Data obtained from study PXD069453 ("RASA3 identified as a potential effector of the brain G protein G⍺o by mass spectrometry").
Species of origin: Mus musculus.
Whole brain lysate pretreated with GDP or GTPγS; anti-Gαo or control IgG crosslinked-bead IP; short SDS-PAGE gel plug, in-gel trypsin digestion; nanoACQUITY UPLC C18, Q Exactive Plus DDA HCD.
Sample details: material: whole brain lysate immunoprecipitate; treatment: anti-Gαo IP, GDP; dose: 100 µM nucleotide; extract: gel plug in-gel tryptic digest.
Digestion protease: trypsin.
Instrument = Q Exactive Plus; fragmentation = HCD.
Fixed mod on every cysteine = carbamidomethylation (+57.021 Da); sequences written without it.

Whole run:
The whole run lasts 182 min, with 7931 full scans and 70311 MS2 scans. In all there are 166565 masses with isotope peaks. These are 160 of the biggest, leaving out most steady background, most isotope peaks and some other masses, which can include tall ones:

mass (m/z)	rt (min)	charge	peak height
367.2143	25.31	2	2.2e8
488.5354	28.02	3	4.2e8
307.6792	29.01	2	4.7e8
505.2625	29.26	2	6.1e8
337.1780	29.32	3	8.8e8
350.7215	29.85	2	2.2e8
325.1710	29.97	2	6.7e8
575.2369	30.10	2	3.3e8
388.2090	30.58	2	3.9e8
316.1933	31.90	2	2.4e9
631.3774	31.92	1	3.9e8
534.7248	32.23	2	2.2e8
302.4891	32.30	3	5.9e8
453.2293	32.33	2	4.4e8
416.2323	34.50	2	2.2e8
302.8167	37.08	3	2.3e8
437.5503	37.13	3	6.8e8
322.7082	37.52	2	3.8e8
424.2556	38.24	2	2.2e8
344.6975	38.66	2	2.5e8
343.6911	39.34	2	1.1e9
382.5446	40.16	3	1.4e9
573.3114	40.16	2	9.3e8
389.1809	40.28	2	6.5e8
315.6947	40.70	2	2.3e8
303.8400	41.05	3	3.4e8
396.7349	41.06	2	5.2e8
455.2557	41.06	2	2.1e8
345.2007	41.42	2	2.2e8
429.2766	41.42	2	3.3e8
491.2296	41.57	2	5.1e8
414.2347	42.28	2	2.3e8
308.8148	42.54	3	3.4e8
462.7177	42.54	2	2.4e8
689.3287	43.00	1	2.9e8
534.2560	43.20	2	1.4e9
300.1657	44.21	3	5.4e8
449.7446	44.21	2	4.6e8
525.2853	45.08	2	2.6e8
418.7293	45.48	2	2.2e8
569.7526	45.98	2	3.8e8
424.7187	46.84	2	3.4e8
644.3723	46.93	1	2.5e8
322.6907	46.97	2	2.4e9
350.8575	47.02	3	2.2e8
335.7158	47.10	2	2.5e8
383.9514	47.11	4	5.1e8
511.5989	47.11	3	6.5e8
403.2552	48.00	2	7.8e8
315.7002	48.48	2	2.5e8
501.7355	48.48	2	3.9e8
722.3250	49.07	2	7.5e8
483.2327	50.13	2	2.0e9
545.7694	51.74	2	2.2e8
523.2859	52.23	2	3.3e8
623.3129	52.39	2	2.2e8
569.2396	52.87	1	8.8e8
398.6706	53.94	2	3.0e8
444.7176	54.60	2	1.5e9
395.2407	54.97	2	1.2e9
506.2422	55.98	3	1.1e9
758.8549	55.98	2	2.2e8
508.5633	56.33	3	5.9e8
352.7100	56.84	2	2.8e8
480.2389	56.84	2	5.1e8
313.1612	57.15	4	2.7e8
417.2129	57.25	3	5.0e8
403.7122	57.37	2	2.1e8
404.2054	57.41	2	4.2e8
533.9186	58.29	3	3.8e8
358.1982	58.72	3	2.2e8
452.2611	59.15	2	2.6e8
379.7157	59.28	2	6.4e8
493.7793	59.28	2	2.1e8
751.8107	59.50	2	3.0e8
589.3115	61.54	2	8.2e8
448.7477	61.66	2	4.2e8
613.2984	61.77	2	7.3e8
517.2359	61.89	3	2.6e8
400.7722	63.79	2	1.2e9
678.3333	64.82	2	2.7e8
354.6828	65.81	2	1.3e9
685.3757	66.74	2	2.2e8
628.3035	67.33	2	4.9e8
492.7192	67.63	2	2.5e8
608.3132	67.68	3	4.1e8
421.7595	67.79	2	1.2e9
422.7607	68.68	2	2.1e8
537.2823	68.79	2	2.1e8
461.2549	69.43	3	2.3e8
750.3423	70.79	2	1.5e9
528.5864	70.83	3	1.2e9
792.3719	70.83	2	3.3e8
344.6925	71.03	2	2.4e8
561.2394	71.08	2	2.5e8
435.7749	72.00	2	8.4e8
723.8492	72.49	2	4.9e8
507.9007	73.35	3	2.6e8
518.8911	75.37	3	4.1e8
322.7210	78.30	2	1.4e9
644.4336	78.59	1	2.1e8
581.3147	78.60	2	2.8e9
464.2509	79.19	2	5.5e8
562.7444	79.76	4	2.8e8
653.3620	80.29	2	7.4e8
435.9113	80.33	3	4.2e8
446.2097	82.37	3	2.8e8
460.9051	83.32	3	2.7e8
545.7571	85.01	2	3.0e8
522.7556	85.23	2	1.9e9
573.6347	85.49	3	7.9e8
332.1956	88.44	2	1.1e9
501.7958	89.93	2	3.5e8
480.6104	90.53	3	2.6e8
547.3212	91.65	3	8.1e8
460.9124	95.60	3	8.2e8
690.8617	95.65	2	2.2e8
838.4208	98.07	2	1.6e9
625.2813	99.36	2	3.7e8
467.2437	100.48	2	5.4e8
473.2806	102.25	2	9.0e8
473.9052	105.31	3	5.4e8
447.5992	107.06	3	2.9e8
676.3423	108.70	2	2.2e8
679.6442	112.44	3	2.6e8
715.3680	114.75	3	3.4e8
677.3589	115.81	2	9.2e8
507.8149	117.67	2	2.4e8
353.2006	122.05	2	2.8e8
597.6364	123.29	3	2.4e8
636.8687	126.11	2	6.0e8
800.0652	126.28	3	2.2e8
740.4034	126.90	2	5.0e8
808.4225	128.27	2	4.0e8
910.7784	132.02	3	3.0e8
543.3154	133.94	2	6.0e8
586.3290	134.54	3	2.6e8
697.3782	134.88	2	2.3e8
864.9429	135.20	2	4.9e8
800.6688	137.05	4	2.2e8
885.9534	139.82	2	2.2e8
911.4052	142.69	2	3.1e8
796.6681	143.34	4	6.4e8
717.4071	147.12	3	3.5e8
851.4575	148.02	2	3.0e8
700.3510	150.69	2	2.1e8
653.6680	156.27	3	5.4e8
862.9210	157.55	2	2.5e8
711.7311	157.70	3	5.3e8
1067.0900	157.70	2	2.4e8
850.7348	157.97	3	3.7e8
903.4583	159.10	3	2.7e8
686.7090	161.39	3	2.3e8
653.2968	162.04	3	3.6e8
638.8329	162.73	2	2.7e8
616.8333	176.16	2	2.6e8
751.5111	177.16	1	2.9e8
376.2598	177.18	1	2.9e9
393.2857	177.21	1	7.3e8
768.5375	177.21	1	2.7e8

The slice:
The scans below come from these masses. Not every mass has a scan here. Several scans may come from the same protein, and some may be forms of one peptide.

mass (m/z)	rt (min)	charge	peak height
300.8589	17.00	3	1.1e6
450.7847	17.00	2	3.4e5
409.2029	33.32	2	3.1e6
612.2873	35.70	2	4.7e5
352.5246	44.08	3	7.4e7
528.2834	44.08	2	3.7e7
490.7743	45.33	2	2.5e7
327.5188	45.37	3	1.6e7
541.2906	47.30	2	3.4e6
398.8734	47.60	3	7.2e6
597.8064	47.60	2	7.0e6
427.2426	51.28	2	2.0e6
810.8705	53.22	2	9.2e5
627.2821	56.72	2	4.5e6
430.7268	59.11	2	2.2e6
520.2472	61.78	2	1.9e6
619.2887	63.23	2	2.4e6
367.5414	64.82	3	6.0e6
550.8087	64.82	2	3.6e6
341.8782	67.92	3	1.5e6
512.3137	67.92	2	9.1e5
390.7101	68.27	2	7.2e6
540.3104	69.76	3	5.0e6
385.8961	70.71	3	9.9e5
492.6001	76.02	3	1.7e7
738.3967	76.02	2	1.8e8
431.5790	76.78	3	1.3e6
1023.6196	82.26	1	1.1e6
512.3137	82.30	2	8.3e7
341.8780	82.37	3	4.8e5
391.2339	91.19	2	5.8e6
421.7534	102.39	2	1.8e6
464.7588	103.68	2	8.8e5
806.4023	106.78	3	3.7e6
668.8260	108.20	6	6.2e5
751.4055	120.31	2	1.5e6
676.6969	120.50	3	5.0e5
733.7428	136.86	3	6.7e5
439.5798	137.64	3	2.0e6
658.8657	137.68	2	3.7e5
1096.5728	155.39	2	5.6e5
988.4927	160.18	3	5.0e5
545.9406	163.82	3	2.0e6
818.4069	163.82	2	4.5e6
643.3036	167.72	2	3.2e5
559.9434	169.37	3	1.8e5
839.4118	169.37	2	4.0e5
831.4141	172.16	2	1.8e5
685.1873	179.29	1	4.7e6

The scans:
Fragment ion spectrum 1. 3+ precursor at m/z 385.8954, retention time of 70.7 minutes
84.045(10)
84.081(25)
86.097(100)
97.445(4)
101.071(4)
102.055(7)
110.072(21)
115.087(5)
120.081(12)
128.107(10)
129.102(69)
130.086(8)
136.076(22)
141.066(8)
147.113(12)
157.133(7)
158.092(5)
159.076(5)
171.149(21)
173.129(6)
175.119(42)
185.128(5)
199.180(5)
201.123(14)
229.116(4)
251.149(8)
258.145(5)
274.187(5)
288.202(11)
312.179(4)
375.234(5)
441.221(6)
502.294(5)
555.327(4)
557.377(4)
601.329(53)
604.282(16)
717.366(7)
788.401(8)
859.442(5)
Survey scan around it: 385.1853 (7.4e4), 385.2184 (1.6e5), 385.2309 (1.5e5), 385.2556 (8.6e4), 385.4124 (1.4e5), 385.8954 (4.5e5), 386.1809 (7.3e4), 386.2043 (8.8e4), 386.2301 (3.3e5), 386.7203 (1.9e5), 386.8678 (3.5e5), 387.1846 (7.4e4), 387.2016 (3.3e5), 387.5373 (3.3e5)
Best candidate: VVDLKPELSR (moderate)
Protein: A-kinase anchor protein 6 (Akap6, Q2VEB4), if the peptide is right
Fragment assignments: y1 = 175.119; y3 = 375.234; y5 = 601.329; y1-NH3 = 158.092; a2 = 171.149; imm(E-H2O) = 84.045; imm(K-NH3) = 84.081; imm(L/I) = 86.097; imm(E) = 102.055
Another precursor seems to contribute: ADLAAIYHER (3+, m/z 386.87): y3 = 441.221; y4 = 604.282; y5 = 717.366; y6 = 788.401; y7 = 859.442

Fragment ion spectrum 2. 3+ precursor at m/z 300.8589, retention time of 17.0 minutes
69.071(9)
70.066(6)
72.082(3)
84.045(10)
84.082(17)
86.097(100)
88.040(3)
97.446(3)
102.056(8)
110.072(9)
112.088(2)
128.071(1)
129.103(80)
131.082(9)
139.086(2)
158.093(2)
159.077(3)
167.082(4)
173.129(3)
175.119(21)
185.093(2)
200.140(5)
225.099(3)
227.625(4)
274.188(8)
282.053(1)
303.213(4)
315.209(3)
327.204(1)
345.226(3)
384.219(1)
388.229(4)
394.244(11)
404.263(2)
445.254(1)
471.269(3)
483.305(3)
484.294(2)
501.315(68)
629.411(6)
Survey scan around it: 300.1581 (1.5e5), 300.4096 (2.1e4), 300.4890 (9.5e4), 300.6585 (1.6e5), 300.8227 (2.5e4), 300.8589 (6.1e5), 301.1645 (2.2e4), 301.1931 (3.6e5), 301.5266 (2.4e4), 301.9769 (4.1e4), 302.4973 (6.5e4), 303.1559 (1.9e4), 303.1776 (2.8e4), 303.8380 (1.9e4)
Best candidate: ISAKPTKR (very strong)
Protein: Regulator of G-protein signaling 14 (Rgs14, P97492)
Fragment assignments: y1 = 175.119; y2 = 303.213; y3 = 404.263; y4 = 501.315; y5 = 629.411; y5^2 = 315.209; y7^2 = 394.244; y1-NH3 = 158.093; y4-H2O = 483.305; a2 = 173.129; int. SA-CO = 131.082; int. SA = 159.077; int. AK = 200.140; int. KPT = 327.204; imm(P) = 70.066; imm(K-NH3) = 84.082; imm(L/I) = 86.097; imm(R-NH3) = 112.088

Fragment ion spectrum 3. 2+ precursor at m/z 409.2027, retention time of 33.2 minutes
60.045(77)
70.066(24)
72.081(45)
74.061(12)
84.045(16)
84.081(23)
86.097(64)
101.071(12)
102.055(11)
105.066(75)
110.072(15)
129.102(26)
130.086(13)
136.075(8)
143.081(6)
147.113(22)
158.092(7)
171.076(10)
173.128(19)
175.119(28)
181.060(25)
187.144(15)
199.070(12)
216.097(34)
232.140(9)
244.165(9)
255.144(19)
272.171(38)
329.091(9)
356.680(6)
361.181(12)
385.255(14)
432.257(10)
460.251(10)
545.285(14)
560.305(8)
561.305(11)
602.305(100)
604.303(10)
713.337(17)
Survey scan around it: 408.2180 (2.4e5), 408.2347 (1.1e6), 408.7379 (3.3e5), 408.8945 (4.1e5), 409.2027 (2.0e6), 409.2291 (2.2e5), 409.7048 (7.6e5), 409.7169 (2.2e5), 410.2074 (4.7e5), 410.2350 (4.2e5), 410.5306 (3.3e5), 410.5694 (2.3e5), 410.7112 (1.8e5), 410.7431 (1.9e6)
Best candidate: SQGCLPR (very strong)
Protein: Regulator of G-protein signaling 14 (Rgs14, P97492)
Fragment assignments: y1 = 175.119; y2 = 272.171; y3 = 385.255; y4 = 545.285; y5 = 602.305; b2 = 216.097; y1-NH3 = 158.092; y2-NH3 = 255.144; y6-NH3 = 713.337; b2-NH3 = 199.070; a1 = 60.045; imm(P) = 70.066; imm(Q-NH3) = 84.045; imm(L/I) = 86.097; imm(Q) = 101.071

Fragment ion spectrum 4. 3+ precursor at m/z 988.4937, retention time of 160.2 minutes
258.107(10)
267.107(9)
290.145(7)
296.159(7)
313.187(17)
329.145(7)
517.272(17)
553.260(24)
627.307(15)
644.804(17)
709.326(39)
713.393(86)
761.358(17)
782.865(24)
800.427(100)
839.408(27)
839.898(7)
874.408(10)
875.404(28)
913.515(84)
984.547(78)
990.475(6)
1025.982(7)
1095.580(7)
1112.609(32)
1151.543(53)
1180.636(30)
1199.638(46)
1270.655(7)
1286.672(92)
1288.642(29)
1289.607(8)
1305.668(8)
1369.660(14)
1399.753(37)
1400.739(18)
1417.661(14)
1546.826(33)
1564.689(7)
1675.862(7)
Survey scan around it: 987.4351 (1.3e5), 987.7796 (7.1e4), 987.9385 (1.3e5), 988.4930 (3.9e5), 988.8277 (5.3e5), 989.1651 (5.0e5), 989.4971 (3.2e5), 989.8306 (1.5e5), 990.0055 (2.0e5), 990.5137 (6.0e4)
Best candidate: [Gln->pyro-Glu]-QLAQEAHNIYHEFLSSQALSPVNIDR (very strong)
Protein: Regulator of G-protein signaling 14 (Rgs14, P97492)
Fragment assignments: y2 = 290.145; y4 = 517.272; y6 = 713.393; y7 = 800.427; y8 = 913.515; y9 = 984.547; y10 = 1112.609; y11 = 1199.638; y12 = 1286.672; y13 = 1399.753; y14 = 1546.826; y15 = 1675.862; b3 = 296.159; b5 = 553.260; b7 = 761.358; b8 = 875.404; b10 = 1151.543; b11^2 = 644.804; b12 = 1417.661; b12^2 = 709.326; b13^2 = 782.865; b14^2 = 839.408; b17^2 = 990.475; b18^2 = 1025.982; y10-NH3 = 1095.580; b15-NH3^2 = 874.408; int. QE = 258.107; int. HE = 267.107; int. LAQ = 313.187; int. AQE = 329.145

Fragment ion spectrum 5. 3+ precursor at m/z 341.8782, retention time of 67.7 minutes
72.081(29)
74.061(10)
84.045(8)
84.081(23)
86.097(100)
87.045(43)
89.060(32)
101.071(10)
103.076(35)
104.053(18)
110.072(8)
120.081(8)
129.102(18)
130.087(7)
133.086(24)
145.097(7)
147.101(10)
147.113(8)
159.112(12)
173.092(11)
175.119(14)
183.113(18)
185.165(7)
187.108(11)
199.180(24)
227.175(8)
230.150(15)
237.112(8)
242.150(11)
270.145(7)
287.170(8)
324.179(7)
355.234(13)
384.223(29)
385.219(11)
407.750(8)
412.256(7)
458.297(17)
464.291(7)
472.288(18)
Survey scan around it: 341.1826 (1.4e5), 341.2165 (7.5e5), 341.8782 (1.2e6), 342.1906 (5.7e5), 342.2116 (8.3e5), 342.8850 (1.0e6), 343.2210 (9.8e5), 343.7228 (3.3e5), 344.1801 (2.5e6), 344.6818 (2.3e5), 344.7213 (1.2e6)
Best candidate: ILQLGPPGTK (strong)
Protein: Isoform 2 of Ankyrin-2 (Ank2, Q8C8R3-2)
Fragment assignments: y1 = 147.113; y1^2 = 74.061; b2 = 227.175; b3 = 355.234; y1-H2O = 129.102; y1-NH3 = 130.087; y2-H2O = 230.150; y3-H2O = 287.170; y4-H2O = 384.223; y6-NH3^2 = 270.145; a2 = 199.180; int. LQLG = 412.256; imm(Q-NH3) = 84.045; imm(K-NH3) = 84.081; imm(L/I) = 86.097; imm(Q) = 101.071

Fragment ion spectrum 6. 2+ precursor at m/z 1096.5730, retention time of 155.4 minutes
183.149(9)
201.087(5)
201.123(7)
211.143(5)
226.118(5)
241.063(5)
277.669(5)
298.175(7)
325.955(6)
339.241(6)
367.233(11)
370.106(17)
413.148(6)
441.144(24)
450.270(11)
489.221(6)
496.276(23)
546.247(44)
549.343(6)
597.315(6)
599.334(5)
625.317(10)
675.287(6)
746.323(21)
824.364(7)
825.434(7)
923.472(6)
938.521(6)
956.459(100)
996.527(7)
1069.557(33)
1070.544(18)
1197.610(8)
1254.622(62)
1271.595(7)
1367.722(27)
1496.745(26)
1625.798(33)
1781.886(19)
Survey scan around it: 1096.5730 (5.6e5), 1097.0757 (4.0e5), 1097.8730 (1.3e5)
Best candidate: SLPLGVEELGQLPLAEGPCGR (very strong)
Protein: Regulator of G-protein signaling 14 (Rgs14, P97492)
Fragment assignments: y4 = 489.221; y5 = 546.247; y6 = 675.287; y7 = 746.323; y9 = 956.459; y10 = 1069.557; y11 = 1197.610; y12 = 1254.622; y13 = 1367.722; y14 = 1496.745; y15 = 1625.798; y17 = 1781.886; y19^2 = 996.527; b2 = 201.123; b3 = 298.175; b8 = 825.434; b9 = 938.521; b5-H2O = 450.270; b6-H2O = 549.343; int. LP-CO = 183.149; int. AE = 201.087; int. LP = 211.143; int. PLGV = 367.233; int. PLGVE = 496.276; int. PLGVEE = 625.317

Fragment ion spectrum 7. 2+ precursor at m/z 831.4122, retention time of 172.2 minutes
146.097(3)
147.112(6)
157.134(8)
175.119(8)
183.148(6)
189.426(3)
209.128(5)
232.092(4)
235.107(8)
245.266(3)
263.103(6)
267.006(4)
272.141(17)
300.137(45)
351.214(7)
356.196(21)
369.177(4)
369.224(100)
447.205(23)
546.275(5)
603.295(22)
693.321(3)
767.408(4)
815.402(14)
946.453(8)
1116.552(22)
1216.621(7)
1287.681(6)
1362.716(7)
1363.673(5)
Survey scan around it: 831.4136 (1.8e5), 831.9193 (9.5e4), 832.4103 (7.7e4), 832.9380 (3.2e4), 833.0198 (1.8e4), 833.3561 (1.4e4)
Best candidate: [Delta:H(2)C(2)]-LCFVGLMSMIDPPR (strong)
Protein: Sodium/potassium-transporting ATPase subunit alpha-2 (Atp1a2, Q6PIE5) (or a close relative)
Fragment assignments: y1 = 175.119; y3 = 369.224; y7 = 815.402; y8 = 946.453; y10 = 1116.552; b2 = 300.137; b3 = 447.205; b4 = 546.275; b5 = 603.295; y3-H2O = 351.214; a2 = 272.141

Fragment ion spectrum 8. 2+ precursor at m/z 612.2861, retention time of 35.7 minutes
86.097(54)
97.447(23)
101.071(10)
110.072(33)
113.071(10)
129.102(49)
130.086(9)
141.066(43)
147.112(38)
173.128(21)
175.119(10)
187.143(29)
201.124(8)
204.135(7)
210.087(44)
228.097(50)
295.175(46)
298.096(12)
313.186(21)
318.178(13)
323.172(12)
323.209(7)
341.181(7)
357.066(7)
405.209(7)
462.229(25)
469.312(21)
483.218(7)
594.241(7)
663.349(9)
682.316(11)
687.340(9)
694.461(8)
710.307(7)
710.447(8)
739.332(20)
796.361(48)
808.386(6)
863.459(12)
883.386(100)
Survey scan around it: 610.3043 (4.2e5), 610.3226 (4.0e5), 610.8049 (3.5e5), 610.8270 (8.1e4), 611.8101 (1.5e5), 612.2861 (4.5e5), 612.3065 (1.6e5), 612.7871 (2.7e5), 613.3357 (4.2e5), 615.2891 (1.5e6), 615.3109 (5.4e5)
Best candidate: [Delta:H(2)C(2)]-GGSISGGGYGSGGGK (strong)
Protein: Keratin, type II cytoskeletal 2 epidermal (KRT2, P35908, Homo sapiens) (or a close relative), a common contaminant
Fragment assignments: y1 = 147.112; y2 = 204.135; y4 = 318.178; y5 = 405.209; y6 = 462.229; y8 = 682.316; y9 = 739.332; y10 = 796.361; y11 = 883.386; b2 = 141.066; b3 = 228.097; b4 = 341.181; y1-H2O = 129.102; y1-NH3 = 130.086; b3-H2O = 210.087; b4-H2O = 323.172; a2 = 113.071; a4 = 313.186; int. SI-CO = 173.128; int. SI = 201.124; imm(L/I) = 86.097

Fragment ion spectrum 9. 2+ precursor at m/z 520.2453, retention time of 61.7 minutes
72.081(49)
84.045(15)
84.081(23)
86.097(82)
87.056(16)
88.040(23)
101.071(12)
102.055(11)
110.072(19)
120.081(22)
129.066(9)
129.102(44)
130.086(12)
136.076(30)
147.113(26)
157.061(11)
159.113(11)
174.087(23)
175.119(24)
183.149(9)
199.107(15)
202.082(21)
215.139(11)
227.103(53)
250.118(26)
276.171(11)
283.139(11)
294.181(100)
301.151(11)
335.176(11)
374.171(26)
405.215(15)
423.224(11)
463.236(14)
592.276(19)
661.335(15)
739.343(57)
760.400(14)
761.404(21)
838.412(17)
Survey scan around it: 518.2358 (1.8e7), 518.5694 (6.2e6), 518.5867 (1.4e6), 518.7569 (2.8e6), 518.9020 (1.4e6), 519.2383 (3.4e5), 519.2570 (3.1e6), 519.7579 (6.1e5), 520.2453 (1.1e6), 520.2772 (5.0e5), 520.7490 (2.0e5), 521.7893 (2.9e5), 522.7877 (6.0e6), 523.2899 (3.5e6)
Best candidate: NSVFQ[Deamidated]QGMK (strong)
Protein: Sodium/potassium-transporting ATPase subunit alpha-2 (Atp1a2, Q6PIE5) (or a close relative)
Fragment assignments: y1 = 147.113; y3 = 335.176; y4 = 463.236; y5 = 592.276; y6 = 739.343; y7 = 838.412; b2 = 202.082; b3 = 301.151; y1-H2O = 129.102; y1-NH3 = 130.086; b3-H2O = 283.139; a1 = 87.056; a2 = 174.087; imm(V) = 72.081; imm(Q-NH3) = 84.045; imm(K-NH3) = 84.081; imm(Q) = 101.071; imm(F) = 120.081

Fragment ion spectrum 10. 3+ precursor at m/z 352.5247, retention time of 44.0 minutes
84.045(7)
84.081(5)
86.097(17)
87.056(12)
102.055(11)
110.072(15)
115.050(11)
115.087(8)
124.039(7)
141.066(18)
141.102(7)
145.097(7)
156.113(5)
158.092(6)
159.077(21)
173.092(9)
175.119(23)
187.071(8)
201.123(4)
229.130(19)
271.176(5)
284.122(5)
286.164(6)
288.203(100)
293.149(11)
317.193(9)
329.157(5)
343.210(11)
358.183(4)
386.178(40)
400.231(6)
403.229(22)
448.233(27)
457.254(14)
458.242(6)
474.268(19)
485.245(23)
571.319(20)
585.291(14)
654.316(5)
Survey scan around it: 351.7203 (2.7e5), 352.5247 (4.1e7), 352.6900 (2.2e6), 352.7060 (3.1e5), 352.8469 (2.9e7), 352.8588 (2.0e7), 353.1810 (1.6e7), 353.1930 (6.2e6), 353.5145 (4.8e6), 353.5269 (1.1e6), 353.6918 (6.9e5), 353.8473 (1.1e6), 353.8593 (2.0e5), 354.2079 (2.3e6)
Best candidate: GGDRVPADLR (strong); GGDRVPADIR (very weak)
These differ only by I and L, which have the same mass.
Protein: Sodium/potassium-transporting ATPase subunit alpha-2 (Atp1a2, Q6PIE5) (or a close relative)
Fragment assignments (best match): y1 = 175.119; y2 = 288.203; y3 = 403.229; y4 = 474.268; y5 = 571.319; y5^2 = 286.164; b2 = 115.050; b4 = 386.178; b5 = 485.245; y1-NH3 = 158.092; y2-NH3 = 271.176; a2 = 87.056; a4 = 358.183; a5 = 457.254; int. AD-CO = 159.077; int. AD = 187.071; int. PAD = 284.122; int. GDR = 329.157; imm(L/I) = 86.097

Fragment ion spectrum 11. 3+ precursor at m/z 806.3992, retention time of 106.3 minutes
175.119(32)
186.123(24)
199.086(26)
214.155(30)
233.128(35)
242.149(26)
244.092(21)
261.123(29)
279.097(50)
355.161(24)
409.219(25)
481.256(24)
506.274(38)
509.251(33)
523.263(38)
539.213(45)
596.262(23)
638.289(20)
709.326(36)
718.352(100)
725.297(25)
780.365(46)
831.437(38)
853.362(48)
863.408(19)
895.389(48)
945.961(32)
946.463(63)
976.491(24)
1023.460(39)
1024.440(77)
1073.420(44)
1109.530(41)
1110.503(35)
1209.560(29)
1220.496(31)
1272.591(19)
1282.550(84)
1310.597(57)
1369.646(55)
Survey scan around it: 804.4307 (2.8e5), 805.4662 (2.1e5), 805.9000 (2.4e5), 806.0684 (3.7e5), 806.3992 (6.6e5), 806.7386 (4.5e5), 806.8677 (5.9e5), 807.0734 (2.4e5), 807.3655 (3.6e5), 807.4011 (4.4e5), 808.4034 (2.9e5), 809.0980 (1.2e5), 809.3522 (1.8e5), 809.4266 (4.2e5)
Best candidate: unknown

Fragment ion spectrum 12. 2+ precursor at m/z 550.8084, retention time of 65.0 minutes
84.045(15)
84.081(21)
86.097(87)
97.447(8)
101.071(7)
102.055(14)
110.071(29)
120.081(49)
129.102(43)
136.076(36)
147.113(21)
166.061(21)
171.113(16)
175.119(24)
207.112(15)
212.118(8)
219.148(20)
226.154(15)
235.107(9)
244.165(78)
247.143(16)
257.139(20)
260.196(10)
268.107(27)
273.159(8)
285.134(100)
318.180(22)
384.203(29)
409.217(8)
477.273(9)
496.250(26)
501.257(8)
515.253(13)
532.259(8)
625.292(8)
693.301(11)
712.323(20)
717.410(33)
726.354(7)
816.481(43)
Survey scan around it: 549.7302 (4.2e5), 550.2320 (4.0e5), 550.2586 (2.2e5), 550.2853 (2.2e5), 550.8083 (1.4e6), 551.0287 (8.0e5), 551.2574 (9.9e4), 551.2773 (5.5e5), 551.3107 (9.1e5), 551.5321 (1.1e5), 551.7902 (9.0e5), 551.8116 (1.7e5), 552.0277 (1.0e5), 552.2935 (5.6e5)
Best candidate: FHVATSTLPK (very strong)
Protein: G-protein coupled receptor 37-like 1 (Gpr37l1, Q99JG2)
Fragment assignments: y1 = 147.113; y2 = 244.165; y7 = 717.410; y8 = 816.481; y9^2 = 477.273; b2 = 285.134; b3 = 384.203; y1-H2O = 129.102; y2-H2O = 226.154; b7-H2O = 726.354; a2 = 257.139; int. VA = 171.113; imm(K-NH3) = 84.081; imm(L/I) = 86.097; imm(H) = 110.071; imm(F) = 120.081
Another precursor seems to contribute: KRHEM[Oxidation]PPHIYAISESAYR (4+, m/z 551.03): y1 = 175.119; y3 = 409.217; y4 = 496.250; y5 = 625.292; y6 = 712.323

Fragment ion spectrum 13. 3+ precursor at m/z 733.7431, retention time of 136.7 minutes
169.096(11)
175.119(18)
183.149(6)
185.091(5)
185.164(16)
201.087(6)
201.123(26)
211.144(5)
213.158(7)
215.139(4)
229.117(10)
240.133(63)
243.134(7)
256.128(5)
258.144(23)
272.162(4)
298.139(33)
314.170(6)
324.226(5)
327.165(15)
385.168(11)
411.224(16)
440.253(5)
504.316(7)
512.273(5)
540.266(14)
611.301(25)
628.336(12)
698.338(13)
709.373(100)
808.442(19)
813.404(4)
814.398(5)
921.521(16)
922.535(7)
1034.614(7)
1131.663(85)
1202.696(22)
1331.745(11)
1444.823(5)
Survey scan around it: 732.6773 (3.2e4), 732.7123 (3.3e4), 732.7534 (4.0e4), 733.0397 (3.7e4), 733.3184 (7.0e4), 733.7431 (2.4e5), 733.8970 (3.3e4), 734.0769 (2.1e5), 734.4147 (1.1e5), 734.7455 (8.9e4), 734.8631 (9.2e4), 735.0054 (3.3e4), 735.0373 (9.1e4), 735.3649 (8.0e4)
Best candidate: GTVISPAELEAPILVPHTAQR (very strong)
Protein: Vacuolar protein sorting-associated protein 52 homolog (Vps52, Q8C754)
Fragment assignments: y1 = 175.119; y6 = 709.373; y7 = 808.442; y8 = 921.521; y9 = 1034.614; y10 = 1131.663; y11 = 1202.696; y12 = 1331.745; y13 = 1444.823; b3 = 258.144; b3-H2O = 240.133; b5-H2O = 440.253; int. PA = 169.096; int. PI-CO = 183.149; int. SP = 185.091; int. VI-CO = 185.164; int. AE = 201.087; int. TV = 201.123; int. PI = 211.144; int. VI = 213.158; int. EL-CO = 215.139; int. EL = 243.134; int. SPA = 256.128; int. PAE = 298.139; int. AEL = 314.170; int. PIL = 324.226; int. PAEL = 411.224; int. PAELE = 540.266; int. PAELEA = 611.301

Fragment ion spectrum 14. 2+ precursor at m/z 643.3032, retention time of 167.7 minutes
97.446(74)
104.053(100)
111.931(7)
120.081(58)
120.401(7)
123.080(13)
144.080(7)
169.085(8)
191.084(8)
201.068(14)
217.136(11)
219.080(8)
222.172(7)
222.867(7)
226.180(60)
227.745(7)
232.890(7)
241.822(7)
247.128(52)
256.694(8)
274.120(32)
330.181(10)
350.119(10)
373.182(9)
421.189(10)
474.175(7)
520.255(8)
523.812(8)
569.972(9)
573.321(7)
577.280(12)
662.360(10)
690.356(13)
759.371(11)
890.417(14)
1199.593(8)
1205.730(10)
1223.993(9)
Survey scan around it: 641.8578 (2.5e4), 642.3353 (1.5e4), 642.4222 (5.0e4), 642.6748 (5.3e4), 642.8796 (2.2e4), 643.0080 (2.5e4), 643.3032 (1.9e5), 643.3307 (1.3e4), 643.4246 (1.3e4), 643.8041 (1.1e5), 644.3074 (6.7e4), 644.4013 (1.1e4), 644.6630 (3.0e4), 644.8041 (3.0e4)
Best candidate: LCFVGLMSMID (very strong)
Protein: Sodium/potassium-transporting ATPase subunit alpha-2 (Atp1a2, Q6PIE5) (or a close relative)
Fragment assignments: y2 = 247.128; b2 = 274.120; b3 = 421.189; b4 = 520.255; b5 = 577.280; b6 = 690.356; b8-H2O = 890.417; int. MS-CO = 191.084; int. MS-H2O = 201.068; int. MS = 219.080; int. MSM = 350.119; imm(M) = 104.053; imm(F) = 120.081

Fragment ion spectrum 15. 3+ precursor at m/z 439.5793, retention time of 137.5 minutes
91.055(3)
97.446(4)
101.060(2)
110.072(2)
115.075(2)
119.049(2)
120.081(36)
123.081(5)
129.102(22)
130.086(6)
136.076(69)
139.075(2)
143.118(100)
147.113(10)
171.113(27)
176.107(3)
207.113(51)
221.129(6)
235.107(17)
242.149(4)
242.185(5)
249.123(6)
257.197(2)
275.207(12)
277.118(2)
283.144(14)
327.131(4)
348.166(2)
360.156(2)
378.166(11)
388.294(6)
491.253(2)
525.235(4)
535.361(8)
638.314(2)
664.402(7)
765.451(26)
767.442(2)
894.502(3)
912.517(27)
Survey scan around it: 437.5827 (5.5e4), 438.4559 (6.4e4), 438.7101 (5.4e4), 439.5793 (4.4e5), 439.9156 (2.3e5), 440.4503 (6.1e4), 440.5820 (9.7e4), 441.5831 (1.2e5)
Best candidate: GLAYFTEFLKK (very strong)
Protein: Regulator of G-protein signaling 14 (Rgs14, P97492)
Fragment assignments: y1 = 147.113; y2 = 275.207; y3 = 388.294; y4 = 535.361; y5 = 664.402; y6 = 765.451; y7 = 912.517; b2 = 171.113; b3 = 242.149; y1-H2O = 129.102; y1-NH3 = 130.086; y2-H2O = 257.197; y7-H2O = 894.502; a2 = 143.118; int. AY-CO = 207.113; int. FT-CO = 221.129; int. AY = 235.107; int. LK = 242.185; int. FT = 249.123; int. EF = 277.118; int. FTE-H2O = 360.156; int. FTE = 378.166; int. TEFL = 491.253; int. FTEF = 525.235; imm(F) = 120.081; imm(Y) = 136.076

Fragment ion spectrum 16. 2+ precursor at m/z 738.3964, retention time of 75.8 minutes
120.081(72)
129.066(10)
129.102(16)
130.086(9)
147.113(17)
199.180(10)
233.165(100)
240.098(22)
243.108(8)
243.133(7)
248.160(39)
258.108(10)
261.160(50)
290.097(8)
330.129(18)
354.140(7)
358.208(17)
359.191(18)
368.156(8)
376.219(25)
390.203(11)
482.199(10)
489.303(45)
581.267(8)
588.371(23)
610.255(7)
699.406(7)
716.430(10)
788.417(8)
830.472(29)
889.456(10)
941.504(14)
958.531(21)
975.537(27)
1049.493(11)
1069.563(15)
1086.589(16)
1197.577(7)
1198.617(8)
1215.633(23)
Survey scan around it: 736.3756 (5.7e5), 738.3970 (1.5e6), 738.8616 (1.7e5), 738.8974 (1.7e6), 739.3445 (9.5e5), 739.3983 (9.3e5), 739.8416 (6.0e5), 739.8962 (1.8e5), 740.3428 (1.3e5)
Best candidate: FLEQQNQVLQTK (very strong)
Protein: Keratin, type II cytoskeletal 2 epidermal (KRT2, P35908, Homo sapiens) (or a close relative), a common contaminant
Fragment assignments: y1 = 147.113; y2 = 248.160; y3 = 376.219; y4 = 489.303; y5 = 588.371; y6 = 716.430; y7 = 830.472; y8 = 958.531; y9 = 1086.589; y10 = 1215.633; b2 = 261.160; b3 = 390.203; y1-H2O = 129.102; y1-NH3 = 130.086; y3-H2O = 358.208; y3-NH3 = 359.191; y6-NH3 = 699.406; y8-NH3 = 941.504; y9-NH3 = 1069.563; a2 = 233.165; int. EQ-H2O = 240.098; int. QN = 243.108; int. LE = 243.133; int. EQ = 258.108; imm(F) = 120.081

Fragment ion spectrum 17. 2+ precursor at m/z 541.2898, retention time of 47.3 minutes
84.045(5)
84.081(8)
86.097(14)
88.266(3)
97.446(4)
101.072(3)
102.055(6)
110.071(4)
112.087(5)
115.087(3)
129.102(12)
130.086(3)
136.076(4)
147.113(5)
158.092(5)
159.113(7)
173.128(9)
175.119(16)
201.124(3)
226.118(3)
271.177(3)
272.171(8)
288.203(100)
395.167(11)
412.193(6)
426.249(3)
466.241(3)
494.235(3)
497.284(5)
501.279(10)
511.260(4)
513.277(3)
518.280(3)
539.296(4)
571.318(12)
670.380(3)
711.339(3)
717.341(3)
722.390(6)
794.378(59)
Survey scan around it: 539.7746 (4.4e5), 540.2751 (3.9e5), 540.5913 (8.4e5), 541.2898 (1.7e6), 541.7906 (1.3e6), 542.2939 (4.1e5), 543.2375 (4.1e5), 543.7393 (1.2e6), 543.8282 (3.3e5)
Compared with scan 10, the neutral mass is about 26.01 Da heavier. Recurring here: that scan's y1, y2 and y5. Shifted by that mass: that scan's b4 to 412.193, b5 to 511.260.
Best candidate: [Delta:H(2)C(2)]-GGDRVPADLR (moderate); [Delta:H(2)C(2)]-GGDRVPADIR (very weak)
These differ only by I and L, which have the same mass.
Protein: Sodium/potassium-transporting ATPase subunit alpha-2 (Atp1a2, Q6PIE5) (or a close relative)
Fragment assignments (best match): y1 = 175.119; y2 = 288.203; y5 = 571.318; y6 = 670.380; b1 = 84.045; b4 = 412.193; b5 = 511.260; b8 = 794.378; y1-NH3 = 158.092; y2-NH3 = 271.177; b4-NH3 = 395.167; b5-NH3 = 494.235; imm(L/I) = 86.097; imm(R-NH3) = 112.087

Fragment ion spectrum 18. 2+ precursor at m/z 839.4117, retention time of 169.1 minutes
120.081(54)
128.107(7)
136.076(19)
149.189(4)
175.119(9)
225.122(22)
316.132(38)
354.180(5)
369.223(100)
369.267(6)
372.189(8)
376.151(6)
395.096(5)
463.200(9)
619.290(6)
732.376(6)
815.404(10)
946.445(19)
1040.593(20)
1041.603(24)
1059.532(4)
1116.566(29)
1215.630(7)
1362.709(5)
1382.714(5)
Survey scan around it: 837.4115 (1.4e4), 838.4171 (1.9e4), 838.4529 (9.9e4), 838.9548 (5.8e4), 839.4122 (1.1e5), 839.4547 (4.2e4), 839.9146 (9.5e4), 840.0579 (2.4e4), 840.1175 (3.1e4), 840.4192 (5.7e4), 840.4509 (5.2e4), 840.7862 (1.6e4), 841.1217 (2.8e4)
Relative to scan 7, this peptide measures about 16.00 Da heavier. Recurring here: scan 7's y1, y3, y7, y8 and y10. Moved by the same mass: scan 7's b2 to 316.132, b3 to 463.200, b5 to 619.290.
Best candidate: [Acetyl]-LCFVGLMSMIDPPR (strong)
Protein: Sodium/potassium-transporting ATPase subunit alpha-2 (Atp1a2, Q6PIE5) (or a close relative)
Fragment assignments: y1 = 175.119; y3 = 369.223; y7 = 815.404; y8 = 946.445; y9 = 1059.532; y10 = 1116.566; y11 = 1215.630; b2 = 316.132; b3 = 463.200; b5 = 619.290; b6 = 732.376; a1 = 128.107; imm(F) = 120.081

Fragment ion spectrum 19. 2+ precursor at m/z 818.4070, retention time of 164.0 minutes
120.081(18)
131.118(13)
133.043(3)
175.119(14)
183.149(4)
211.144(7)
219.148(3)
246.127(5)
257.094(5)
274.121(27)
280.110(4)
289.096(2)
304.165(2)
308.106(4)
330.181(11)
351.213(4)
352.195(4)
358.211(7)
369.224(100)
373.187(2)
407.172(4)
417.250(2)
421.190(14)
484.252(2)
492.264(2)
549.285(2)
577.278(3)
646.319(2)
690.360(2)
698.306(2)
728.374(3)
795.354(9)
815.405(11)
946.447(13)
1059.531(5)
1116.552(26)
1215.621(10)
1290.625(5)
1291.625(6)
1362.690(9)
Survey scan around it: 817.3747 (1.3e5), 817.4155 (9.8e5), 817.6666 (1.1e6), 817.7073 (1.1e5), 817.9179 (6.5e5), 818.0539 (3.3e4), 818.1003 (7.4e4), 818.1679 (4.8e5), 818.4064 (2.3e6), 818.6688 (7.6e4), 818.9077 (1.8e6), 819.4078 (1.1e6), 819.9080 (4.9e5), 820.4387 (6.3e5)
Relative to scan 7, this peptide measures about 26.01 Da lighter. Shared peaks include that scan's y1, y3, y7, y8 and y10. Shifted by that mass: that scan's b2 to 274.121, b3 to 421.190, b5 to 577.278.
Best candidate: LCFVGLMSMIDPPR (very strong)
Protein: Sodium/potassium-transporting ATPase subunit alpha-2 (Atp1a2, Q6PIE5) (or a close relative)
Fragment assignments: y1 = 175.119; y3 = 369.224; y4 = 484.252; y6 = 728.374; y7 = 815.405; y8 = 946.447; y9 = 1059.531; y10 = 1116.552; y11 = 1215.621; y12 = 1362.690; b2 = 274.121; b3 = 421.190; b5 = 577.278; b6 = 690.360; y3-H2O = 351.213; y3-NH3 = 352.195; a2 = 246.127; a5 = 549.285; int. CF-CO = 280.110; int. FVG = 304.165; int. CF = 308.106; int. CFV = 407.172; int. FVGL = 417.250; imm(F) = 120.081; imm(C(cam)) = 133.043

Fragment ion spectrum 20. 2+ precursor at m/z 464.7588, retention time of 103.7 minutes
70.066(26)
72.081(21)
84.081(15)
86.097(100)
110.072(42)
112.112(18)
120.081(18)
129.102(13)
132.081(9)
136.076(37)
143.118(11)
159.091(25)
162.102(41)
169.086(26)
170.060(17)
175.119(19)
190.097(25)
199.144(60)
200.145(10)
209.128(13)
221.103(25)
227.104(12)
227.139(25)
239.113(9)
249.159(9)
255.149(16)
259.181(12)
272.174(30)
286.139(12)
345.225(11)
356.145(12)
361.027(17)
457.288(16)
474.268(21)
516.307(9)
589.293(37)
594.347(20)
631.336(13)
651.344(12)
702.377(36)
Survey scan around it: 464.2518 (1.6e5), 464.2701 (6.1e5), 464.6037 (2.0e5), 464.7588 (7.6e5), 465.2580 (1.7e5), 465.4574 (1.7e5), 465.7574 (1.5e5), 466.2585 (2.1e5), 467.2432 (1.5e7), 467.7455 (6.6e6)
Best candidate: [Delta:H(2)C(2)]-LSLDELGR (strong)
Protein: Sodium/potassium-transporting ATPase subunit alpha-2 (Atp1a2, Q6PIE5)
Fragment assignments: y1 = 175.119; y3 = 345.225; y4 = 474.268; y5 = 589.293; y6 = 702.377; b2 = 227.139; b2-H2O = 209.128; a1 = 112.112; a2 = 199.144; imm(L/I) = 86.097

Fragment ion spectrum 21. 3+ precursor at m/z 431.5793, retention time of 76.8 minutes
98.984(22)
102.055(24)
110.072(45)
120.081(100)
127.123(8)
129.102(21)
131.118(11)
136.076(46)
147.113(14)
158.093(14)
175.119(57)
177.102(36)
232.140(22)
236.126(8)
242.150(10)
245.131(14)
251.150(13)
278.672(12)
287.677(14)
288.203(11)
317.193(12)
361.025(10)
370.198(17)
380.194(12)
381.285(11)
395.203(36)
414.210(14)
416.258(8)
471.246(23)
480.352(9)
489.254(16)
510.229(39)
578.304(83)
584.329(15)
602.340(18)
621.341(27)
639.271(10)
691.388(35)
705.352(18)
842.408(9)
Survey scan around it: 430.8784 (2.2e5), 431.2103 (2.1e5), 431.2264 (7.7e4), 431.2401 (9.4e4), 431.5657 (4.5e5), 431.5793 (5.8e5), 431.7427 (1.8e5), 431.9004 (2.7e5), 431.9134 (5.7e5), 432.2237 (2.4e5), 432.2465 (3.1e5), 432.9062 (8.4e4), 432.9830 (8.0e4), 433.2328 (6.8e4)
Best candidate: HLHTLIFNAAR (very strong)
Protein: 5'-nucleotidase domain-containing protein 3 (Nt5dc3, Q3UHB1)
Fragment assignments: y1 = 175.119; y3 = 317.193; y5 = 578.304; y6 = 691.388; b2 = 251.150; b4 = 489.254; b4^2 = 245.131; b5 = 602.340; y1-NH3 = 158.093; y4-NH3 = 414.210; b3-H2O = 370.198; b4-H2O = 471.246; b4-H2O^2 = 236.126; b5-H2O = 584.329; imm(H) = 110.072; imm(F) = 120.081

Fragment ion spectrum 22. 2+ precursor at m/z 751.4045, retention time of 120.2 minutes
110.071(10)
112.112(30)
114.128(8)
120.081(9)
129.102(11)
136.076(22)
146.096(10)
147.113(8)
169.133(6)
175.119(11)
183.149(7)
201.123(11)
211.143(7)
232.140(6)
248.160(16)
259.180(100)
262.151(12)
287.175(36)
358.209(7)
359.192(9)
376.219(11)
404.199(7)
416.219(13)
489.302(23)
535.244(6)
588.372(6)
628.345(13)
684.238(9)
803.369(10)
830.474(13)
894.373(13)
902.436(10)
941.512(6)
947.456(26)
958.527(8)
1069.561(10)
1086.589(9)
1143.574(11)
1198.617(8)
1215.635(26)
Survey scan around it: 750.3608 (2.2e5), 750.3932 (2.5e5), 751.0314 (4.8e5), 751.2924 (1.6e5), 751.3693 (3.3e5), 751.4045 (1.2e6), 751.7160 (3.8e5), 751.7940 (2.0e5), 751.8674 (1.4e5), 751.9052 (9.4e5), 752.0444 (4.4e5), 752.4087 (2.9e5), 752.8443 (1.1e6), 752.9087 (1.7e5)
Compared with scan 16, the neutral mass is about 26.02 Da heavier. Shared peaks include that scan's y2, y3, y4, y5, y7, y8, y9 and y10. Shifted by that mass: that scan's b2 to 287.175, b3 to 416.219.
Best candidate: [Delta:H(2)C(2)]-FLEQQNQVLQTK (moderate)
Protein: Keratin, type II cytoskeletal 2 epidermal (KRT2, P35908, Homo sapiens) (or a close relative), a common contaminant, if the peptide is right
Fragment assignments: y1 = 147.113; y2 = 248.160; y3 = 376.219; y4 = 489.302; y5 = 588.372; y7 = 830.474; y8 = 958.527; y9 = 1086.589; y10 = 1215.635; b2 = 287.175; b3 = 416.219; y1-H2O = 129.102; y3-H2O = 358.209; y3-NH3 = 359.192; y8-NH3 = 941.512; y9-NH3 = 1069.561; y10-NH3 = 1198.617; a1 = 146.096; a2 = 259.180; imm(F) = 120.081

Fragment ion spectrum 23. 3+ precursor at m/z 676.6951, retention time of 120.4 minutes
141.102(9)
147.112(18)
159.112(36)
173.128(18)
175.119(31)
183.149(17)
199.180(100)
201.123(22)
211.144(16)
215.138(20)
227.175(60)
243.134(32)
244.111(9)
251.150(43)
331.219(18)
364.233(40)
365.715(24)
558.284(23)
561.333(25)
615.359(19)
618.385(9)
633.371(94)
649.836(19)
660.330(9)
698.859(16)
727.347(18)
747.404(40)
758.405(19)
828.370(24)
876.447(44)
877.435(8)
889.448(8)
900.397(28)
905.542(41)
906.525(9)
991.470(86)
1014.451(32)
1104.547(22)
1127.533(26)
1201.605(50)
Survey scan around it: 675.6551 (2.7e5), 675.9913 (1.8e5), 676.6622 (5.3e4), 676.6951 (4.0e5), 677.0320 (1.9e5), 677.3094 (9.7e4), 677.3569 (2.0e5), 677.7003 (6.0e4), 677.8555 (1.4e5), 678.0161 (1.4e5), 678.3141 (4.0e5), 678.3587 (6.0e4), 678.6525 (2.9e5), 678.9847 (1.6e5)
Best candidate: LHLPTAPPPLN[Deamidated]EGESLVSR (very strong)
Protein: Isoform 2 of Ankyrin-2 (Ank2, Q8C8R3-2)
Fragment assignments: y1 = 175.119; y5 = 561.333; y7 = 747.404; y8 = 876.447; y9 = 991.470; y10 = 1104.547; y11 = 1201.605; y12^2 = 649.836; b2 = 251.150; b3 = 364.233; b6 = 633.371; b7^2 = 365.715; b6-H2O = 615.359; b9-H2O = 906.525; int. SL-CO = 173.128; int. LP-CO = 183.149; int. SL = 201.123; int. LP = 211.144

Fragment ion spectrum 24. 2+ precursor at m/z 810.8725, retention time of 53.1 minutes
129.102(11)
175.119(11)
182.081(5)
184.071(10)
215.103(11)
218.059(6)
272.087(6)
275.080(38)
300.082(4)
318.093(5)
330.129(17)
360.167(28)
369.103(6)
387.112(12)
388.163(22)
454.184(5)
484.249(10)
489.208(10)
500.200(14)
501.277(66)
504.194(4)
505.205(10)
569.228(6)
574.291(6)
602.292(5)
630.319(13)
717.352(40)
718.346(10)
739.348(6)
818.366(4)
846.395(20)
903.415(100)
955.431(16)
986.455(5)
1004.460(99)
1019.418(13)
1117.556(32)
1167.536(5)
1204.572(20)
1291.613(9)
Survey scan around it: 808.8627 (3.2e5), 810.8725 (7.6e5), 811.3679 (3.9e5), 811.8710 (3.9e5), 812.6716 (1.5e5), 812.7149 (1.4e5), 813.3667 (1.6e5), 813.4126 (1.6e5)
Best candidate: VDN[Deamidated]SSLTGESEPQTR (very strong)
Protein: Sodium/potassium-transporting ATPase subunit alpha-2 (Atp1a2, Q6PIE5) (or a close relative)
Fragment assignments: y1 = 175.119; y4 = 501.277; y5 = 630.319; y6 = 717.352; y7 = 846.395; y8 = 903.415; y9 = 1004.460; y10 = 1117.556; y11 = 1204.572; y12 = 1291.613; b2 = 215.103; b3 = 330.129; b5 = 504.194; y4-NH3 = 484.249; y9-H2O = 986.455; int. DN[Deamidated]S-H2O = 300.082; int. DN[Deamidated]S = 318.093

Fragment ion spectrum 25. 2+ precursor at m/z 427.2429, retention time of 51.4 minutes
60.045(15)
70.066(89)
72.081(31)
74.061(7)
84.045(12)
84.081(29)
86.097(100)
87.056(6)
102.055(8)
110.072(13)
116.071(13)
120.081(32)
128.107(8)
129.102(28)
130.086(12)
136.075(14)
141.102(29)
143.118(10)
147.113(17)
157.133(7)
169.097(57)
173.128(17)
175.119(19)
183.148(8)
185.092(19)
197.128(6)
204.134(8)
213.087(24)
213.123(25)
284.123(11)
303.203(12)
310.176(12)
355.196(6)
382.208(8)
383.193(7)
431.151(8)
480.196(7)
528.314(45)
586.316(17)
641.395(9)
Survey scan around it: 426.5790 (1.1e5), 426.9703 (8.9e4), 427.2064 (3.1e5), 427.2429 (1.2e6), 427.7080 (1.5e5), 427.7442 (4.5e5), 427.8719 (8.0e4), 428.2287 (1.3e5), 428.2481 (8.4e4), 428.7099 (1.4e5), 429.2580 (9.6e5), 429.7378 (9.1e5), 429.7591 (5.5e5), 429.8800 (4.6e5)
Best candidate: [Delta:H(2)C(2)]-AAVPDAVGK (strong)
Protein: Sodium/potassium-transporting ATPase subunit alpha-2 (Atp1a2, Q6PIE5) (or a close relative)
Fragment assignments: y1 = 147.113; y2 = 204.134; y3 = 303.203; y6 = 586.316; b2 = 169.097; y1-H2O = 129.102; y1-NH3 = 130.086; a2 = 141.102; int. PDA = 284.123; int. AVPD = 383.193; imm(P) = 70.066; imm(V) = 72.081; imm(K-NH3) = 84.081

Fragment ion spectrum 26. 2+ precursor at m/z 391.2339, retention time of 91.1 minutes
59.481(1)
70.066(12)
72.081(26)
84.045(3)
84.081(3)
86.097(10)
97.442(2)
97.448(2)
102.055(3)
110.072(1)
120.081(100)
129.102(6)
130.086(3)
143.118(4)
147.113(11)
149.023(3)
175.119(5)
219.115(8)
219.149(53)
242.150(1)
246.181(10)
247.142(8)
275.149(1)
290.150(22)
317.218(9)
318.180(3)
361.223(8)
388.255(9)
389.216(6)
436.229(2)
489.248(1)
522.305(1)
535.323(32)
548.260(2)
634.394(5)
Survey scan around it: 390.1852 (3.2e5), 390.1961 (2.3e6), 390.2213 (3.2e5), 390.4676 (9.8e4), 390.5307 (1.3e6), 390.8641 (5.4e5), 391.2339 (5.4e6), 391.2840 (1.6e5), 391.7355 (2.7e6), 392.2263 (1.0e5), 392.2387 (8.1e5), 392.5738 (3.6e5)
Best candidate: FVFAAVK (very strong)
Protein: Guanine nucleotide-binding protein G(q) subunit alpha (Gnaq, P21279) (or a close relative)
Fragment assignments: y1 = 147.113; y2 = 246.181; y3 = 317.218; y4 = 388.255; y5 = 535.323; y6 = 634.394; b2 = 247.142; y1-H2O = 129.102; y1-NH3 = 130.086; a2 = 219.149; int. AAV = 242.150; int. FAA = 290.150; int. VFA = 318.180; int. VFAA = 389.216; imm(V) = 72.081; imm(K-NH3) = 84.081; imm(F) = 120.081

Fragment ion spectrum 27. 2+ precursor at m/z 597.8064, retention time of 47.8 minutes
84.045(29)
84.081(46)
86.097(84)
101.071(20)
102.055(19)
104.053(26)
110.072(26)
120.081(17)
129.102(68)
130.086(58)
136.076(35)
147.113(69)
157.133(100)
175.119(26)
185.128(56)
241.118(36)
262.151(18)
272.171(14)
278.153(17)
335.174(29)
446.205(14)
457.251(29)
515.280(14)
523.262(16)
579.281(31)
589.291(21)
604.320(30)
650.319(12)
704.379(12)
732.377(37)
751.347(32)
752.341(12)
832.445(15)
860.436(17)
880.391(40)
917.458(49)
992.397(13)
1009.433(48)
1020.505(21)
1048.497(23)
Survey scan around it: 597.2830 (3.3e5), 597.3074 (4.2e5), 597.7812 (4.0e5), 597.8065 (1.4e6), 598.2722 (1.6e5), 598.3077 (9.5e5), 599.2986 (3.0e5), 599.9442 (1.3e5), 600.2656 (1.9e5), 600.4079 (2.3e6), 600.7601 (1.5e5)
Best candidate: RNSVFQQGMK (very strong)
Protein: Sodium/potassium-transporting ATPase subunit alpha-2 (Atp1a2, Q6PIE5) (or a close relative)
Fragment assignments: y1 = 147.113; y2 = 278.153; y3 = 335.174; b4 = 457.251; b5 = 604.320; b6 = 732.377; b7 = 860.436; b8 = 917.458; b9 = 1048.497; y1-H2O = 129.102; y1-NH3 = 130.086; y4-NH3 = 446.205; a6 = 704.379; a7 = 832.445; a9 = 1020.505; precursor-NH3^2 = 589.291; imm(Q-NH3) = 84.045; imm(K-NH3) = 84.081; imm(Q) = 101.071; imm(M) = 104.053; imm(F) = 120.081

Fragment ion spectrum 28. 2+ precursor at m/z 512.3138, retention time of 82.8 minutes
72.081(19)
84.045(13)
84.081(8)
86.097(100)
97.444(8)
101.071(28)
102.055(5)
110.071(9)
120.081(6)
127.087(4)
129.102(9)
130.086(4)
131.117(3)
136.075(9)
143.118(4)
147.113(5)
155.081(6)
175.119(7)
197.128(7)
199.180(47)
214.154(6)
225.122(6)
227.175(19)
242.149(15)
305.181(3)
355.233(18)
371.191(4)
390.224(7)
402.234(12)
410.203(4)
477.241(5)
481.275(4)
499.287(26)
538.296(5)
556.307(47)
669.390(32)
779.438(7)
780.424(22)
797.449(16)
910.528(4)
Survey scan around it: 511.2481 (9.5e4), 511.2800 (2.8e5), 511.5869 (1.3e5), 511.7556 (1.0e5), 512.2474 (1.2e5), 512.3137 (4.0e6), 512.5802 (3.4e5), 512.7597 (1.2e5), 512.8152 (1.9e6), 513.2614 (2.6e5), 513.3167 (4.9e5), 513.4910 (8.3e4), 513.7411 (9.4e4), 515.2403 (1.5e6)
The same neutral mass as scan 5, at another charge, but 15 min later. Recurring here: scan 5's b2, b3 and y1.
Best candidate: ILQLGPPGTK (very strong)
Protein: Isoform 2 of Ankyrin-2 (Ank2, Q8C8R3-2)
Fragment assignments: y1 = 147.113; y3 = 305.181; y4 = 402.234; y5 = 499.287; y6 = 556.307; y7 = 669.390; y8 = 797.449; y9 = 910.528; b2 = 227.175; b3 = 355.233; y1-H2O = 129.102; y1-NH3 = 130.086; y5-H2O = 481.275; y6-H2O = 538.296; y8-H2O = 779.438; y8-NH3 = 780.424; y8-H2O^2 = 390.224; a2 = 199.180; int. GP-CO = 127.087; int. GP = 155.081; int. LQ-CO = 214.154; int. LQ = 242.149; imm(Q-NH3) = 84.045; imm(K-NH3) = 84.081; imm(L/I) = 86.097; imm(Q) = 101.071

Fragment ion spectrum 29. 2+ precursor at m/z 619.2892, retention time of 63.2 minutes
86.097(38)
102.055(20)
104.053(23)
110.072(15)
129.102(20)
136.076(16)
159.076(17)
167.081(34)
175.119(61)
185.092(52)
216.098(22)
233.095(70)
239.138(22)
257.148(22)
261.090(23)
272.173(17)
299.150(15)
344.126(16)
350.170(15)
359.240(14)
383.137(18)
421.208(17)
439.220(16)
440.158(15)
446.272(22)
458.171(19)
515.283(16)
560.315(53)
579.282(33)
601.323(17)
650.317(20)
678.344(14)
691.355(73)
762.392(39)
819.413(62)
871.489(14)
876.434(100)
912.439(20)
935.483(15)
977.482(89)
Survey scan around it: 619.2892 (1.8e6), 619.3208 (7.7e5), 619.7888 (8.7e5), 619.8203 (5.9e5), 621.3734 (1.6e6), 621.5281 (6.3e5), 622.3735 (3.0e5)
Best candidate: EMTGGAMNSALR (very strong)
Protein: Regulator of G-protein signaling 14 (Rgs14, P97492)
Fragment assignments: y1 = 175.119; y3 = 359.240; y4 = 446.272; y5 = 560.315; y6 = 691.355; y7 = 762.392; y8 = 819.413; y9 = 876.434; y10 = 977.482; b2 = 261.090; b3-H2O = 344.126; b5-H2O = 458.171; a1 = 102.055; a2 = 233.095; int. TG = 159.076; int. TGG = 216.098; imm(L/I) = 86.097; imm(M) = 104.053

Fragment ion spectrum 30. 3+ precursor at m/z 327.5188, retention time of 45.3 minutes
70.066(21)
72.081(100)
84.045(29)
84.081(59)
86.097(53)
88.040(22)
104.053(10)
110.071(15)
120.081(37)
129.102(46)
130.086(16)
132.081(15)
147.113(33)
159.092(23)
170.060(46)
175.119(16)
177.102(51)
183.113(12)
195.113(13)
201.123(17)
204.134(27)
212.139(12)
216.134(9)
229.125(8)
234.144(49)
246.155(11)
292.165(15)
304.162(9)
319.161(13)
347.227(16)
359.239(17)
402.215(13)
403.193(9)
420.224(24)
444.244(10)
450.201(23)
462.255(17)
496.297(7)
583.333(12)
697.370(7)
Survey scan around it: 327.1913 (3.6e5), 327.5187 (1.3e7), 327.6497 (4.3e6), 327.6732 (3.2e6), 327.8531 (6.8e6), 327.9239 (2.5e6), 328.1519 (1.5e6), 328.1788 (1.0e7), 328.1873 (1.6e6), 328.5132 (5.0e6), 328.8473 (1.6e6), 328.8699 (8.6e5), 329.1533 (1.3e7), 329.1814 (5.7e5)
Best candidate: KYQVDLSK (very strong)
Protein: Sodium/potassium-transporting ATPase subunit alpha-2 (Atp1a2, Q6PIE5)
Fragment assignments: y1 = 147.113; y2 = 234.144; y3 = 347.227; y4 = 462.255; b2 = 292.165; b3 = 420.224; y1-H2O = 129.102; y1-NH3 = 130.086; y2-H2O = 216.134; y4-H2O = 444.244; b3-H2O = 402.215; b3-NH3 = 403.193; imm(V) = 72.081; imm(Q-NH3) = 84.045; imm(K-NH3) = 84.081; imm(L/I) = 86.097; imm(D) = 88.040

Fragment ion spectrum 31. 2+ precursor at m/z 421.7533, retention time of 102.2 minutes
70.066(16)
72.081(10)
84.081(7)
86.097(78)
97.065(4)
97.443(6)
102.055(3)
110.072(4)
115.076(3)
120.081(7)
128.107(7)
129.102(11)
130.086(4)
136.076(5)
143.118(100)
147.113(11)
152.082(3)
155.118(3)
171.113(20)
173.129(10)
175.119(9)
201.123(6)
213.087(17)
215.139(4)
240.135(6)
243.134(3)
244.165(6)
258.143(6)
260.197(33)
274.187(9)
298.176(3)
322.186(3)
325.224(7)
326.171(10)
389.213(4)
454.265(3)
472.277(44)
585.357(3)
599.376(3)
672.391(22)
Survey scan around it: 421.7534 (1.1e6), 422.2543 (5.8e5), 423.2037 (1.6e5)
Best candidate: GLSLPDIK (very strong)
Protein: Regulator of G-protein signaling 14 (Rgs14, P97492)
Fragment assignments: y1 = 147.113; y2 = 260.197; y4 = 472.277; y5 = 585.357; y6 = 672.391; b2 = 171.113; b3 = 258.143; y1-H2O = 129.102; y1-NH3 = 130.086; y4-H2O = 454.265; b3-H2O = 240.135; a2 = 143.118; int. LS-CO = 173.129; int. LS = 201.123; int. PD = 213.087; int. SLP = 298.176; int. LPD = 326.171; imm(P) = 70.066; imm(K-NH3) = 84.081; imm(L/I) = 86.097

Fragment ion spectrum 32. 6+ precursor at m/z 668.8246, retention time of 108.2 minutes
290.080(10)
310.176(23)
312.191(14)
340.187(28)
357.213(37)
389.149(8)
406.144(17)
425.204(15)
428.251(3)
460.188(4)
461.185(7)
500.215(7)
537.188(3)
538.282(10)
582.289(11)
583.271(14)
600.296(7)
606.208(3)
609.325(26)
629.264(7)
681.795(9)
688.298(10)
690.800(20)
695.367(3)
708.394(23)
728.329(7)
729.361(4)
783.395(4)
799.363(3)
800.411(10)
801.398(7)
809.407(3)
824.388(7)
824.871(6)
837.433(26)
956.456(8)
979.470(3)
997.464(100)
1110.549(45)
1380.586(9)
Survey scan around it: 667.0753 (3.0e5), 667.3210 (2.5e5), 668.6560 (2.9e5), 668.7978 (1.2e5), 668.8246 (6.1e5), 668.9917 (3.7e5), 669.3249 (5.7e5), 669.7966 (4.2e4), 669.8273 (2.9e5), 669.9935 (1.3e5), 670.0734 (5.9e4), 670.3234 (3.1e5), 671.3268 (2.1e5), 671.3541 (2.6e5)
Best candidate: unassigned

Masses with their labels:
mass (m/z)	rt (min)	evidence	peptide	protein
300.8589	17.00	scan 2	ISAKPTKR	Rgs14
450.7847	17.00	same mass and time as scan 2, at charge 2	ISAKPTKR	Rgs14
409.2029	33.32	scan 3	SQGCLPR	Rgs14
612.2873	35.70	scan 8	[Delta:H(2)C(2)]-GGSISGGGYGSGGGK	KRT2 of Homo sapiens (or a close relative), a contaminant
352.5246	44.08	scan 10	GGDRVPADLR	Atp1a2 (or a close relative)
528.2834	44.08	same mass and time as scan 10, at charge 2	GGDRVPADLR	Atp1a2 (or a close relative)
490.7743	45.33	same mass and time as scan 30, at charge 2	KYQVDLSK	Atp1a2
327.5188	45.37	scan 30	KYQVDLSK	Atp1a2
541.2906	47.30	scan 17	[Delta:H(2)C(2)]-GGDRVPADLR (I or L uncertain)	Atp1a2 (or a close relative)
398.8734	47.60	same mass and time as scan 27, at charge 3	RNSVFQQGMK	Atp1a2 (or a close relative)
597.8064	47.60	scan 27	RNSVFQQGMK	Atp1a2 (or a close relative)
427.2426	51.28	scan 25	[Delta:H(2)C(2)]-AAVPDAVGK	Atp1a2 (or a close relative)
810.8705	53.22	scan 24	VDN[Deamidated]SSLTGESEPQTR	Atp1a2 (or a close relative)
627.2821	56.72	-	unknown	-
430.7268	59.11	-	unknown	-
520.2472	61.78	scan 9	NSVFQ[Deamidated]QGMK	Atp1a2 (or a close relative)
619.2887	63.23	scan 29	EMTGGAMNSALR	Rgs14
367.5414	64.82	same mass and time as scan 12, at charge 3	FHVATSTLPK	Gpr37l1
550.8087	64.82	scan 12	FHVATSTLPK	Gpr37l1
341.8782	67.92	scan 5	ILQLGPPGTK	Ank2
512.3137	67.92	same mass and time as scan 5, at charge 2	ILQLGPPGTK	Ank2
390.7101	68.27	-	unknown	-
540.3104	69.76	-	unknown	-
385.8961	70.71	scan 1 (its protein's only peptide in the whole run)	VVDLKPELSR (uncertain)	Akap6, if the peptide is right (rests on one peptide)
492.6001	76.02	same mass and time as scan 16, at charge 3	FLEQQNQVLQTK	KRT2 of Homo sapiens (or a close relative), a contaminant
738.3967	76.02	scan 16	FLEQQNQVLQTK	KRT2 of Homo sapiens (or a close relative), a contaminant
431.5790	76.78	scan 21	HLHTLIFNAAR	Nt5dc3
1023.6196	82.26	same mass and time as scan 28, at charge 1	ILQLGPPGTK	Ank2
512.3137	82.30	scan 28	ILQLGPPGTK	Ank2
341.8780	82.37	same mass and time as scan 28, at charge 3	ILQLGPPGTK	Ank2
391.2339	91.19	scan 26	FVFAAVK	Gnaq (or a close relative)
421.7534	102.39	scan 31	GLSLPDIK	Rgs14
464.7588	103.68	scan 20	[Delta:H(2)C(2)]-LSLDELGR	Atp1a2
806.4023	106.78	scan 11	unknown	-
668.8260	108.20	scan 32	unknown	-
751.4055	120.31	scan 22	[Delta:H(2)C(2)]-FLEQQNQVLQTK (uncertain)	KRT2 of Homo sapiens (or a close relative), a contaminant, if the peptide is right
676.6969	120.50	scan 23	LHLPTAPPPLN[Deamidated]EGESLVSR	Ank2
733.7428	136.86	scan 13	GTVISPAELEAPILVPHTAQR	Vps52
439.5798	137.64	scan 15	GLAYFTEFLKK	Rgs14
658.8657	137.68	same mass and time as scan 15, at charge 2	GLAYFTEFLKK	Rgs14
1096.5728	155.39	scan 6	SLPLGVEELGQLPLAEGPCGR	Rgs14
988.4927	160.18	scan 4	[Gln->pyro-Glu]-QLAQEAHNIYHEFLSSQALSPVNIDR	Rgs14
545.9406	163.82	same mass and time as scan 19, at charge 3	LCFVGLMSMIDPPR	Atp1a2 (or a close relative)
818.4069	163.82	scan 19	LCFVGLMSMIDPPR	Atp1a2 (or a close relative)
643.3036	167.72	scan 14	LCFVGLMSMID	Atp1a2 (or a close relative)
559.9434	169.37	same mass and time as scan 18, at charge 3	[Acetyl]-LCFVGLMSMIDPPR	Atp1a2 (or a close relative)
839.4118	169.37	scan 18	[Acetyl]-LCFVGLMSMIDPPR	Atp1a2 (or a close relative)
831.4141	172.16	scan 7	[Delta:H(2)C(2)]-LCFVGLMSMIDPPR	Atp1a2 (or a close relative)
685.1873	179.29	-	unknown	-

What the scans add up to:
- Scans 2, 3, 4, 6, 15, 29 and 31: 7 peptides of Regulator of G-protein signaling 14 (Rgs14, P97492). These scans cover residues 77-87, 113-138, 218-238, 247-258, 337-344, 390-397 and 462-468 of its 547 residues.
- Scans 5, 23 and 28: 2 peptides of Isoform 2 of Ankyrin-2 (Ank2, Q8C8R3-2). These scans cover residues 1039-1067 of its 3926 residues.
- Scans 7, 9, 10, 14, 17, 18, 19, 20, 24, 25, 27 and 30: 9 peptides of Sodium/potassium-transporting ATPase subunit alpha-2 (Atp1a2, Q6PIE5). These scans cover residues 44-59, 193-202, 211-225, 580-602 and 938-947 of its 1020 residues. 7 of the peptides could also come from a close relative.
- Scans 8 and 16: 2 peptides of Keratin, type II cytoskeletal 2 epidermal (KRT2, P35908, Homo sapiens), a common contaminant. These scans cover residues 198-209 and 581-595 of its 639 residues. 1 of the peptides could also come from a close relative. Scan 22 may belong here too.